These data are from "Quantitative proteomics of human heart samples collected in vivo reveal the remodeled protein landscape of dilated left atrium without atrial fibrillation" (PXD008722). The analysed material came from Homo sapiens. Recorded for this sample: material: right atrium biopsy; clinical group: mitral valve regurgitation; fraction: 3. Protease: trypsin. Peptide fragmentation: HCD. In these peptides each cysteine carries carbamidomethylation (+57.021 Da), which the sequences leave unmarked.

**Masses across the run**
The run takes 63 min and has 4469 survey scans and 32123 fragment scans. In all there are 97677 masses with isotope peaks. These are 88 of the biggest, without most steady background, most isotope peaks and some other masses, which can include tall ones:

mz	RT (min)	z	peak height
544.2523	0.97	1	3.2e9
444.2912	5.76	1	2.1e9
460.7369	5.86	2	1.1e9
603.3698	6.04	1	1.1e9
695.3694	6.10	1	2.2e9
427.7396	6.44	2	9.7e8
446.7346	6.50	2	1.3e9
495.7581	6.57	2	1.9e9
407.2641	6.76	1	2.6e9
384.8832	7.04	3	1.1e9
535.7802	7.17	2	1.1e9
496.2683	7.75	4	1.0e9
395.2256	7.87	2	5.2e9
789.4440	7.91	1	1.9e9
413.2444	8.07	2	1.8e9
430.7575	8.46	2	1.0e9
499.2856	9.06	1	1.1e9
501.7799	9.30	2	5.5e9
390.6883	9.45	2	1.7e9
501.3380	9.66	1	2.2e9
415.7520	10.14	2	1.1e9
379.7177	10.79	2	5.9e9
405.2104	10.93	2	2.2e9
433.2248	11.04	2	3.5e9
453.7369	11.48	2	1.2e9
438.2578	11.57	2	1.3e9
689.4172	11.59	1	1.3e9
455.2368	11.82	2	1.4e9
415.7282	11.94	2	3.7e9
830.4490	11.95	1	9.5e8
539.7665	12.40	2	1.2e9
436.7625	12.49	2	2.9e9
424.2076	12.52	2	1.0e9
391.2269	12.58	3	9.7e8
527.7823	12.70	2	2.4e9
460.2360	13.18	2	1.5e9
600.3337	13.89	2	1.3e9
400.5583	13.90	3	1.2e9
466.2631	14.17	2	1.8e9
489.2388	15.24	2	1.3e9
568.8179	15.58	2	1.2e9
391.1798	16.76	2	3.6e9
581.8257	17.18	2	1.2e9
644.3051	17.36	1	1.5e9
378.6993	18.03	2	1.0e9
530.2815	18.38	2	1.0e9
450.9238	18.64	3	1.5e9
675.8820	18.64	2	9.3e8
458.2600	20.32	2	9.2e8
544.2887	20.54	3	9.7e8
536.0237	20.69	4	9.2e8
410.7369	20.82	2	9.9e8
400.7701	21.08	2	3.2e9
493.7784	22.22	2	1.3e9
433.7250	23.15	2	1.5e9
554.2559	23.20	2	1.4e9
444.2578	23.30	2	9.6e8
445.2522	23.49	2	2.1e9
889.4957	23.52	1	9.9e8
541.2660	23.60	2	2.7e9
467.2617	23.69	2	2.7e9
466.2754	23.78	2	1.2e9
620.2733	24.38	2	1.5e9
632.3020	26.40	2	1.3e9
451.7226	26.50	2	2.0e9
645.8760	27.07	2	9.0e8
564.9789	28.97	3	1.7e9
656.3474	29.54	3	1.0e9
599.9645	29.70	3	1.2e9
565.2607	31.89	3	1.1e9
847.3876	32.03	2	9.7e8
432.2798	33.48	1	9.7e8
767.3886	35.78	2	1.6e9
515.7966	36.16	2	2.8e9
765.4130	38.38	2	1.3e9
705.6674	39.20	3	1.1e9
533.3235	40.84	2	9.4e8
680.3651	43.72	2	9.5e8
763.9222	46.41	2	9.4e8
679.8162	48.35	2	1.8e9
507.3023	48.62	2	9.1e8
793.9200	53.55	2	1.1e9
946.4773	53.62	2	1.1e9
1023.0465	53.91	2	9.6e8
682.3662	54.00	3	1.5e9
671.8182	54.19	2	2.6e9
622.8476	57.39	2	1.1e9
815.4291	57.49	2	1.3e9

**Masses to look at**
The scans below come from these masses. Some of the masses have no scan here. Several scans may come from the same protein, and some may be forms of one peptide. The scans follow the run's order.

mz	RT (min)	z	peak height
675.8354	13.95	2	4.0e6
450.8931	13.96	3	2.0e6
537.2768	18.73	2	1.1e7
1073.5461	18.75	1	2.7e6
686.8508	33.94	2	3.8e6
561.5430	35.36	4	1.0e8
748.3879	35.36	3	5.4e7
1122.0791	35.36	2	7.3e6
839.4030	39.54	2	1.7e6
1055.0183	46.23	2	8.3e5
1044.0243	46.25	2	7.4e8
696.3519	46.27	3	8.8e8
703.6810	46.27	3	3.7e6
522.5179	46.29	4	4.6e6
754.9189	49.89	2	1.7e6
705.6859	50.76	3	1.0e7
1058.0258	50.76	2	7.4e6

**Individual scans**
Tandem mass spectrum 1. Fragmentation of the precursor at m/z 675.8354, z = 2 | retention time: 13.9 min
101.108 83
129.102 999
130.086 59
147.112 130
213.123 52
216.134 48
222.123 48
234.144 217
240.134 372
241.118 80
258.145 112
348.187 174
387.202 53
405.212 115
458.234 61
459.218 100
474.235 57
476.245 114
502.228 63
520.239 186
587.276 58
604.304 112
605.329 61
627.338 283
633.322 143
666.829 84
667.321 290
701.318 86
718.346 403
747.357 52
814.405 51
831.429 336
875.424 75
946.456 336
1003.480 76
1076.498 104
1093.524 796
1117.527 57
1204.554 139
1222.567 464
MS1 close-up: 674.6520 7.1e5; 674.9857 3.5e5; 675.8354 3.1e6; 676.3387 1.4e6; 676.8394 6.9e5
Putative peptide: KEFDINQQNSK - 99%
Ion assignments:
101.108 83 a1+
129.102 999 y1-H2O+
130.086 59 y1-NH3+
147.112 130 y1+
213.123 52 unassigned
216.134 48 y2-H2O+
222.123 48 unassigned
234.144 217 y2+
240.134 372 b2-H2O+
241.118 80 b2-NH3+
258.145 112 b2+
348.187 174 y3+
387.202 53 b3-H2O+
405.212 115 b3+
458.234 61 y4-H2O+
459.218 100 y4-NH3+
474.235 57 unassigned
476.245 114 y4+
502.228 63 b4-H2O+
520.239 186 b4+
587.276 58 y5-NH3+
604.304 112 y5+
605.329 61 a5+
627.338 283 unassigned
633.322 143 b5+
666.829 84 parent-H2O++
667.321 290 parent-NH3++
701.318 86 y6-NH3+
718.346 403 y6+
747.357 52 unassigned
814.405 51 y7-NH3+
831.429 336 y7+
875.424 75 b7+
946.456 336 y8+
1003.480 76 b8+
1076.498 104 y9-NH3+
1093.524 796 y9+
1117.527 57 b9+
1204.554 139 b10+
1222.567 464 y10+

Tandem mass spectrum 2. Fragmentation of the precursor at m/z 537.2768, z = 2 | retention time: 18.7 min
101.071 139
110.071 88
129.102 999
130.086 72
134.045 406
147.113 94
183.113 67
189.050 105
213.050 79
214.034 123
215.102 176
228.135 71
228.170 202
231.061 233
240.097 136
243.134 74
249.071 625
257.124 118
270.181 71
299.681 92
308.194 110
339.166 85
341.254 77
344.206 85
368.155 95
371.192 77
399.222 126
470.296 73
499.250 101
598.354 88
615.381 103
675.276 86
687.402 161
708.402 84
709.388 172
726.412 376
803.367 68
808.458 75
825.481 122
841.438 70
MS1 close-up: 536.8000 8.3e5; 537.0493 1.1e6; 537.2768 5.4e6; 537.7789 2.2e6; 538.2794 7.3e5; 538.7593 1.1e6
Putative peptide: VKLEQQVDD - 98%
Ion assignments:
101.071 139 Imm-Q
110.071 88 unassigned
129.102 999 unassigned
130.086 72 unassigned
134.045 406 y1+
147.113 94 unassigned
183.113 67 unassigned
189.050 105 unassigned
213.050 79 unassigned
214.034 123 unassigned
215.102 176 int VD
228.135 71 int QV
228.170 202 b2+
231.061 233 y2-H2O+
240.097 136 unassigned
243.134 74 int LE
249.071 625 y2+
257.124 118 int QQ
270.181 71 unassigned
299.681 92 b5++
308.194 110 unassigned
339.166 85 unassigned
341.254 77 b3+
344.206 85 unassigned
368.155 95 unassigned
371.192 77 int LEQ
399.222 126 unassigned
470.296 73 b4+
499.250 101 int LEQQ
598.354 88 b5+
615.381 103 unassigned
675.276 86 unassigned
687.402 161 unassigned
708.402 84 b6-H2O+
709.388 172 b6-NH3+
726.412 376 b6+
803.367 68 unassigned
808.458 75 b7-NH3+
825.481 122 b7+
841.438 70 unassigned

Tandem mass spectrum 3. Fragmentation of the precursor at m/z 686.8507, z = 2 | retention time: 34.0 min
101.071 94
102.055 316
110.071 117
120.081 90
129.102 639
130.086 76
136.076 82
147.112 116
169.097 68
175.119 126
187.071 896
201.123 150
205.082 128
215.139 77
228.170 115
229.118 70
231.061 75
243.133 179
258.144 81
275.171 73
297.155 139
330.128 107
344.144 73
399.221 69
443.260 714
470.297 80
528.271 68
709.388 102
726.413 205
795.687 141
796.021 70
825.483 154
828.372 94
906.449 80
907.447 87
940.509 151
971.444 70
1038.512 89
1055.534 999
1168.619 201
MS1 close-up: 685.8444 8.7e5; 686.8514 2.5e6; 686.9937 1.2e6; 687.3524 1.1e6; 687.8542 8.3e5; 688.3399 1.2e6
Relative to scan 2, the neutral mass is about 299.15 Da heavier. Recurring here: that scan's b2+, b4+, b6+ and b7+.
Putative peptide: VKLEQQVDDLEG - 99%
Ion assignments:
101.071 94 Imm-Q
102.055 316 Imm-E
110.071 117 unassigned
120.081 90 unassigned
129.102 639 unassigned
130.086 76 unassigned
136.076 82 unassigned
147.112 116 unassigned
169.097 68 unassigned
175.119 126 unassigned
187.071 896 y2-H2O+
201.123 150 int DL-CO
205.082 128 y2+
215.139 77 int LE-CO
228.170 115 b2+
229.118 70 int DL
231.061 75 int DD
243.133 179 int LE
258.144 81 unassigned
275.171 73 unassigned
297.155 139 unassigned
330.128 107 int VDD
344.144 73 int DDL
399.221 69 unassigned
443.260 714 unassigned
470.297 80 b4+
528.271 68 b9++
709.388 102 b6-NH3+
726.413 205 b6+
795.687 141 unassigned
796.021 70 unassigned
825.483 154 b7+
828.372 94 unassigned
906.449 80 unassigned
907.447 87 unassigned
940.509 151 b8+
971.444 70 unassigned
1038.512 89 b9-NH3+
1055.534 999 b9+
1168.619 201 b10+

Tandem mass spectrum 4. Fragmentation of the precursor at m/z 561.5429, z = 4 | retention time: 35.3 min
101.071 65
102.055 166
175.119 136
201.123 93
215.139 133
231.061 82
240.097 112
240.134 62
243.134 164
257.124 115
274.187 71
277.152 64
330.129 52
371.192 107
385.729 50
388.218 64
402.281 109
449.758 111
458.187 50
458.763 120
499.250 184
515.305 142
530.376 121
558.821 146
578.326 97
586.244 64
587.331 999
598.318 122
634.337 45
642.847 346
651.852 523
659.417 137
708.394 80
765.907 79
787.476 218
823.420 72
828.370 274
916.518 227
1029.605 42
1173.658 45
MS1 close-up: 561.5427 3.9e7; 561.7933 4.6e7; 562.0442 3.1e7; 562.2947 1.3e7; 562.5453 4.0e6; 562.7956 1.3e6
Putative peptide: LEQQVDDLEGSLEQEKKVR - 99%
Ion assignments:
101.071 65 Imm-Q
102.055 166 Imm-E
175.119 136 y1+
201.123 93 int SL
215.139 133 a2+
231.061 82 int DD
240.097 112 unassigned
240.134 62 unassigned
243.134 164 b2+
257.124 115 int QQ
274.187 71 y2+
277.152 64 unassigned
330.129 52 int VDD
371.192 107 b3+
385.729 50 y6-NH3++
388.218 64 unassigned
402.281 109 y3+
449.758 111 y7-H2O++
458.187 50 int QVDD
458.763 120 y7++
499.250 184 b4+
515.305 142 y8++
530.376 121 y4+
558.821 146 y9++
578.326 97 y10-H2O++
586.244 64 unassigned
587.331 999 y10++
598.318 122 b5+
634.337 45 unassigned
642.847 346 y11-H2O++
651.852 523 y11++
659.417 137 y5+
708.394 80 y12++
765.907 79 y13++
787.476 218 y6+
823.420 72 y14++
828.370 274 b7+
916.518 227 y7+
1029.605 42 y8+
1173.658 45 y10+

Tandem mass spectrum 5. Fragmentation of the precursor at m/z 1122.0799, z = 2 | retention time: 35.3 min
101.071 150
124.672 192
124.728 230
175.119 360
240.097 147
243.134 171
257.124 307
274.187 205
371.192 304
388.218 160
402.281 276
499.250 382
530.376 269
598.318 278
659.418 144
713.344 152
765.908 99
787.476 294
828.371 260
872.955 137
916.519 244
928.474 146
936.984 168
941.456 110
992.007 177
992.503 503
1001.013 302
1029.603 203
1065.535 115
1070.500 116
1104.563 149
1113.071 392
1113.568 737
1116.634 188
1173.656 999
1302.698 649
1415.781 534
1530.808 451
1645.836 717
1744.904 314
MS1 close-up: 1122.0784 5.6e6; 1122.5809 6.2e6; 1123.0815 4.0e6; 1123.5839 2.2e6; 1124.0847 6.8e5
Same neutral mass as scan 4, at another charge and at about the same time. Recurring here: scan 4's y3+, y4+, y5+, y6+, y7+, y8+, y10+ and y13++.
Putative peptide: LEQQVDDLEGSLEQEKKVR - 99%
Ion assignments:
101.071 150 Imm-Q
124.672 192 unassigned
124.728 230 unassigned
175.119 360 y1+
240.097 147 unassigned
243.134 171 b2+
257.124 307 int QQ
274.187 205 y2+
371.192 304 b3+
388.218 160 unassigned
402.281 276 y3+
499.250 382 b4+
530.376 269 y4+
598.318 278 b5+
659.418 144 y5+
713.344 152 b6+
765.908 99 y13++
787.476 294 y6+
828.371 260 b7+
872.955 137 y15++
916.519 244 y7+
928.474 146 y16-NH3++
936.984 168 y16++
941.456 110 b8+
992.007 177 y17-H2O++
992.503 503 y17-NH3++
1001.013 302 y17++
1029.603 203 y8+
1065.535 115 y18++
1070.500 116 b9+
1104.563 149 unassigned
1113.071 392 parent-H2O++
1113.568 737 parent-NH3++
1116.634 188 y9+
1173.656 999 y10+
1302.698 649 y11+
1415.781 534 y12+
1530.808 451 y13+
1645.836 717 y14+
1744.904 314 y15+

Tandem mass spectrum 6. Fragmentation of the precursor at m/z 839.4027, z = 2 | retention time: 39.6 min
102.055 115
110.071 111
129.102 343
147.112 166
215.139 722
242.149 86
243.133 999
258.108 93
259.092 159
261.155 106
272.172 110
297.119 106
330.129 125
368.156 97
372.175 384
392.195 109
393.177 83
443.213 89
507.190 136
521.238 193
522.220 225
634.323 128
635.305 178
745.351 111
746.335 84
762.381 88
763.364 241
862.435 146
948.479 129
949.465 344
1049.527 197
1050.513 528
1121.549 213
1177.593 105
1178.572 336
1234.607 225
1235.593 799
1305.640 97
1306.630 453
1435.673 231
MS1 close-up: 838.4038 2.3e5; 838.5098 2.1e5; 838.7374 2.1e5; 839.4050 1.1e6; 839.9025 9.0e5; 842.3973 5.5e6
Putative peptide: LEEAGGATSVQ[Deamidated]IEMNK - 65%; or LEEAGGATSVQIEMN[Deamidated]K - 20%; or something else - 15%
The peaks do not settle the modification site.
Ion assignments under the best match:
102.055 115 Imm-E
110.071 111 unassigned
129.102 343 y1-H2O+
147.112 166 y1+
215.139 722 a2+
242.149 86 unassigned
243.133 999 b2+
258.108 93 int EAG
259.092 159 int EE
261.155 106 y2+
272.172 110 unassigned
297.119 106 unassigned
330.129 125 int EEA
368.156 97 unassigned
372.175 384 b3+
392.195 109 y3+
393.177 83 unassigned
443.213 89 b4+
507.190 136 unassigned
521.238 193 y4+
522.220 225 unassigned
634.323 128 y5+
635.305 178 unassigned
745.351 111 y6-H2O+
746.335 84 y6-NH3+
762.381 88 unassigned
763.364 241 y6+
862.435 146 y7+
948.479 129 unassigned
949.465 344 y8+
1049.527 197 unassigned
1050.513 528 y9+
1121.549 213 y10+
1177.593 105 unassigned
1178.572 336 y11+
1234.607 225 unassigned
1235.593 799 y12+
1305.640 97 unassigned
1306.630 453 y13+
1435.673 231 y14+

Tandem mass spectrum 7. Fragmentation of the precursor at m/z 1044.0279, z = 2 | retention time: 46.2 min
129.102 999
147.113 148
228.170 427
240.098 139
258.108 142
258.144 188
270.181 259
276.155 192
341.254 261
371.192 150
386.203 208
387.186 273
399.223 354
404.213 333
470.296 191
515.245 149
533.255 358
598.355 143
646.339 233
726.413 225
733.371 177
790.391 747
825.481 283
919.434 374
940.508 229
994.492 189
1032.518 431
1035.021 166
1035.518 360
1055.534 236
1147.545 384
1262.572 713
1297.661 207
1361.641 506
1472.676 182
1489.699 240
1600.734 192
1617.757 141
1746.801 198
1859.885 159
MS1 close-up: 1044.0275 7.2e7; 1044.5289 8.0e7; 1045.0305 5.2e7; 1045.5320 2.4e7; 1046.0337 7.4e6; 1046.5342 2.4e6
Compared with scan 3, this peptide measures about 714.35 Da heavier. The peaks in common include that scan's b2+, b4+, b6+, b7+, b8+ and b9+. Moved by the same mass: that scan's y2+ to 919.434 (y8+ here).
Putative peptide: VKLEQQVDDLEGSLEQEK - 99%
Ion assignments:
129.102 999 y1-H2O+
147.113 148 y1+
228.170 427 b2+
240.098 139 int EQ-H2O
258.108 142 int EQ
258.144 188 y2-H2O+
270.181 259 unassigned
276.155 192 y2+
341.254 261 b3+
371.192 150 int LEQ
386.203 208 y3-H2O+
387.186 273 y3-NH3+
399.223 354 unassigned
404.213 333 y3+
470.296 191 b4+
515.245 149 y4-H2O+
533.255 358 y4+
598.355 143 b5+
646.339 233 y5+
726.413 225 b6+
733.371 177 y6+
790.391 747 y7+
825.481 283 b7+
919.434 374 y8+
940.508 229 b8+
994.492 189 y17++
1032.518 431 y9+
1035.021 166 parent-H2O++
1035.518 360 parent-NH3++
1055.534 236 b9+
1147.545 384 y10+
1262.572 713 y11+
1297.661 207 b11+
1361.641 506 y12+
1472.676 182 y13-NH3+
1489.699 240 y13+
1600.734 192 y14-NH3+
1617.757 141 y14+
1746.801 198 y15+
1859.885 159 y16+

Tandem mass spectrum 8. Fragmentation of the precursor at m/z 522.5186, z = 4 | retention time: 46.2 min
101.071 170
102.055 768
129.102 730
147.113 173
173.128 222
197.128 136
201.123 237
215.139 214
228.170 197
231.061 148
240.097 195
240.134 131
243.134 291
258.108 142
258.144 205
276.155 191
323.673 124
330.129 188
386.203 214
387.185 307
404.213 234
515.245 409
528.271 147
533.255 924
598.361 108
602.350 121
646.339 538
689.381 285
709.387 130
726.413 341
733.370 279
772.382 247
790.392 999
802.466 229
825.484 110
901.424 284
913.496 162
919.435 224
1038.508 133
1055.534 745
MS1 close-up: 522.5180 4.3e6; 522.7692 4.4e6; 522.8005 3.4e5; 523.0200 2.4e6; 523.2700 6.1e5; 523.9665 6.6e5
Same neutral mass as scan 7, in a different charge state and at about the same time. Shared peaks include scan 7's y1+, y2+, y3+, y4+, y5+, y6+, y7+ and y8+.
Putative peptide: VKLEQQVDDLEGSLEQEK - 99%
Ion assignments:
101.071 170 Imm-Q
102.055 768 Imm-E
129.102 730 y1-H2O+
147.113 173 y1+
173.128 222 int SL-CO
197.128 136 unassigned
201.123 237 int SL
215.139 214 int LE-CO
228.170 197 b2+
231.061 148 int DD
240.097 195 int EQ-H2O
240.134 131 unassigned
243.134 291 int LE
258.108 142 int EQ
258.144 205 y2-H2O+
276.155 191 y2+
323.673 124 y5++
330.129 188 int VDD
386.203 214 y3-H2O+
387.185 307 y3-NH3+
404.213 234 y3+
515.245 409 y4-H2O+
528.271 147 b9++
533.255 924 y4+
598.361 108 b5+
602.350 121 unassigned
646.339 538 y5+
689.381 285 unassigned
709.387 130 b6-NH3+
726.413 341 b6+
733.370 279 y6+
772.382 247 y7-H2O+
790.392 999 y7+
802.466 229 unassigned
825.484 110 b7+
901.424 284 y8-H2O+
913.496 162 unassigned
919.435 224 y8+
1038.508 133 b9-NH3+
1055.534 745 b9+

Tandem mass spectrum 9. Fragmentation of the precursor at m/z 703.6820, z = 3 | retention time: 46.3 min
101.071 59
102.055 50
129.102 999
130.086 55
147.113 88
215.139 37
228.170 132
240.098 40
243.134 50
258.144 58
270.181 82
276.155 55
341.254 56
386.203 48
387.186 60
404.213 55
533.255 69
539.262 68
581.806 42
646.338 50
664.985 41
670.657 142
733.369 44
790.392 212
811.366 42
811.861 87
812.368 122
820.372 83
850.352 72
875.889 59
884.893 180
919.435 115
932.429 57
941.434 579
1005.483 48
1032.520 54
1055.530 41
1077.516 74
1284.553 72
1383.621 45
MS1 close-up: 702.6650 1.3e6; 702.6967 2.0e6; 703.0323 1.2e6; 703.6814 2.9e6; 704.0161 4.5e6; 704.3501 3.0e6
Against scan 8, the neutral mass is about 21.98 Da heavier. Shared peaks include that scan's y1+, y2+, y3+, y4+, y5+, y6+, y7+ and y8+. Moved by the same mass, divided by the ion's charge: that scan's b9+ to 1077.516, b9++ to 539.262.
Putative peptide: VKLEQQVDDLEGSLEQEK, carrying a sodium ion in place of a proton (+21.982 Da) at an undetermined site - 90%
Ion assignments:
101.071 59 Imm-Q
102.055 50 Imm-E
129.102 999 y1-H2O+
130.086 55 y1-NH3+
147.113 88 y1+
215.139 37 int LE-CO
228.170 132 b2+
240.098 40 unassigned
243.134 50 int LE
258.144 58 y2-H2O+
270.181 82 unassigned
276.155 55 y2+
341.254 56 b3+
386.203 48 y3-H2O+
387.186 60 y3-NH3+
404.213 55 y3+
533.255 69 y4+
539.262 68 b9++
581.806 42 unassigned
646.338 50 y5+
664.985 41 unassigned
670.657 142 y17+++
733.369 44 y6+
790.392 212 y7+
811.366 42 y14-H2O++
811.861 87 y14-NH3++
812.368 122 y14-NH3++ M+1
820.372 83 y14++
850.352 72 unassigned
875.889 59 y15-H2O++
884.893 180 y15++
919.435 115 y8+
932.429 57 y16-H2O++
941.434 579 y16++
1005.483 48 y17++
1032.520 54 y9+
1055.530 41 unassigned
1077.516 74 b9+
1284.553 72 y11+
1383.621 45 y12+

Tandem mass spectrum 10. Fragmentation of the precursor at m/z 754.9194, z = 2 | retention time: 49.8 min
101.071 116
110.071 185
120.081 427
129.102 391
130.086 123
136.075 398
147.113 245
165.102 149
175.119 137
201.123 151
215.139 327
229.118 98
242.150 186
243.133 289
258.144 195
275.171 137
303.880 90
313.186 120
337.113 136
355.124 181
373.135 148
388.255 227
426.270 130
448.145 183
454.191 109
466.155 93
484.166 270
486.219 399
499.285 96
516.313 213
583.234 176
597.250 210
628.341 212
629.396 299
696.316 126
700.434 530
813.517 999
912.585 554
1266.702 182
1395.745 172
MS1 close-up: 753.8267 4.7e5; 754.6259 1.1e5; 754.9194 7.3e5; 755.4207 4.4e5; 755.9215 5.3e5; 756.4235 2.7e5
Putative peptide: IED[Dehydrated]EQVLALQLQK - 75%; or IEDE[Dehydrated]QVLALQLQK - 10%
The peaks do not settle the modification site.
Ion assignments under the best match:
101.071 116 Imm-Q
110.071 185 unassigned
120.081 427 unassigned
129.102 391 y1-H2O+
130.086 123 y1-NH3+
136.075 398 unassigned
147.113 245 y1+
165.102 149 unassigned
175.119 137 unassigned
201.123 151 unassigned
215.139 327 a2+
229.118 98 unassigned
242.150 186 int LQ
243.133 289 b2+
258.144 195 y2-NH3+
275.171 137 y2+
303.880 90 unassigned
313.186 120 int ALQ
337.113 136 int D[Dehydrated]EQ-H2O
355.124 181 int D[Dehydrated]EQ
373.135 148 unassigned
388.255 227 y3+
426.270 130 int LALQ
448.145 183 unassigned
454.191 109 int D[Dehydrated]EQV
466.155 93 unassigned
484.166 270 int ED[Dehydrated]EQ
486.219 399 unassigned
499.285 96 y4-NH3+
516.313 213 y4+
583.234 176 unassigned
597.250 210 b5+
628.341 212 unassigned
629.396 299 y5+
696.316 126 b6+
700.434 530 y6+
813.517 999 y7+
912.585 554 y8+
1266.702 182 y11+
1395.745 172 y12+

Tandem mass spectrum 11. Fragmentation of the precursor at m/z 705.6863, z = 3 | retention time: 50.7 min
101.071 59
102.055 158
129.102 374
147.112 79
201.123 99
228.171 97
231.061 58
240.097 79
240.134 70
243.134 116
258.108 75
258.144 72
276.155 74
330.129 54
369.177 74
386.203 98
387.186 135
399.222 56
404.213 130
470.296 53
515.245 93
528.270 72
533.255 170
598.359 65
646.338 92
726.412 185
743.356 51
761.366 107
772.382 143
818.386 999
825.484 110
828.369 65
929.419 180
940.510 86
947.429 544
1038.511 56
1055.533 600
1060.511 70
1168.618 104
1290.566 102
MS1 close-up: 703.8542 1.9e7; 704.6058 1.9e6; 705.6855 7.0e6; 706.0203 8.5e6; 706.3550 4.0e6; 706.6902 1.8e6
Relative to scan 8, the neutral mass is about 27.99 Da heavier. The peaks in common include scan 8's b7+, b9+, b9++, y1+, y2+, y3+, y4+ and y5+. Moved by the same mass: scan 8's y6+ to 761.366, y7+ to 818.386, y8+ to 947.429.
Putative peptide: VKLEQQVDDLEGS[Formyl]LEQEK - 90%
Ion assignments:
101.071 59 Imm-Q
102.055 158 Imm-E
129.102 374 y1-H2O+
147.112 79 y1+
201.123 99 unassigned
228.171 97 b2+
231.061 58 int DD
240.097 79 int EQ-H2O
240.134 70 unassigned
243.134 116 int LE
258.108 75 int EQ
258.144 72 y2-H2O+
276.155 74 y2+
330.129 54 int VDD
369.177 74 unassigned
386.203 98 y3-H2O+
387.186 135 y3-NH3+
399.222 56 unassigned
404.213 130 y3+
470.296 53 b4+
515.245 93 y4-H2O+
528.270 72 b9++
533.255 170 y4+
598.359 65 b5+
646.338 92 y5+
726.412 185 b6+
743.356 51 y6-H2O+
761.366 107 y6+
772.382 143 unassigned
818.386 999 y7+
825.484 110 b7+
828.369 65 unassigned
929.419 180 y8-H2O+
940.510 86 b8+
947.429 544 y8+
1038.511 56 b9-NH3+
1055.533 600 b9+
1060.511 70 y9+
1168.618 104 b10+
1290.566 102 y11+

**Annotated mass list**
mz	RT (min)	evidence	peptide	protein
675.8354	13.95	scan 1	KEFDINQQNSK	MYH6
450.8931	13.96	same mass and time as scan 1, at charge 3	KEFDINQQNSK	MYH6
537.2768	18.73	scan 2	VKLEQQVDD	MYH6 (or a close relative)
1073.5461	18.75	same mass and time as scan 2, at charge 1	VKLEQQVDD	MYH6 (or a close relative)
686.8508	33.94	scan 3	VKLEQQVDDLEG	MYH6 (or a close relative)
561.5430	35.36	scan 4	LEQQVDDLEGSLEQEKKVR	MYH6 (or a close relative)
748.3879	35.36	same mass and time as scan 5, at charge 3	LEQQVDDLEGSLEQEKKVR	MYH6 (or a close relative)
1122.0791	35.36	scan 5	LEQQVDDLEGSLEQEKKVR	MYH6 (or a close relative)
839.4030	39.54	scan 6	LEEAGGATSVQ[Deamidated]IEMNK (site uncertain)	MYH6 (or a close relative)
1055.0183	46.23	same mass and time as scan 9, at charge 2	VKLEQQVDDLEGSLEQEK + a sodium ion in place of a proton (+21.982 Da) (site open)	MYH6 (or a close relative)
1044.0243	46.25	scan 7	VKLEQQVDDLEGSLEQEK	MYH6 (or a close relative)
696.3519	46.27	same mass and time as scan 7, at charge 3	VKLEQQVDDLEGSLEQEK	MYH6 (or a close relative)
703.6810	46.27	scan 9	VKLEQQVDDLEGSLEQEK + a sodium ion in place of a proton (+21.982 Da) (site open)	MYH6 (or a close relative)
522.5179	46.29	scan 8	VKLEQQVDDLEGSLEQEK	MYH6 (or a close relative)
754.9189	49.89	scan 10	IED[Dehydrated]EQVLALQLQK (site uncertain)	MYH6
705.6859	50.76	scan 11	VKLEQQVDDLEGS[Formyl]LEQEK	MYH6 (or a close relative)
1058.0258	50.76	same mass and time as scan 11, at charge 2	VKLEQQVDDLEGS[Formyl]LEQEK	MYH6 (or a close relative)

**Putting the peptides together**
- Scans 1, 2, 3, 4, 5, 6, 7, 8, 9, 10 and 11: 7 peptides of Myosin-6 (MYH6, P13533). These scans cover residues 1027-1047, 1085-1108 and 1152-1167 of its 1939 residues. 5 of the peptides could also come from a close relative.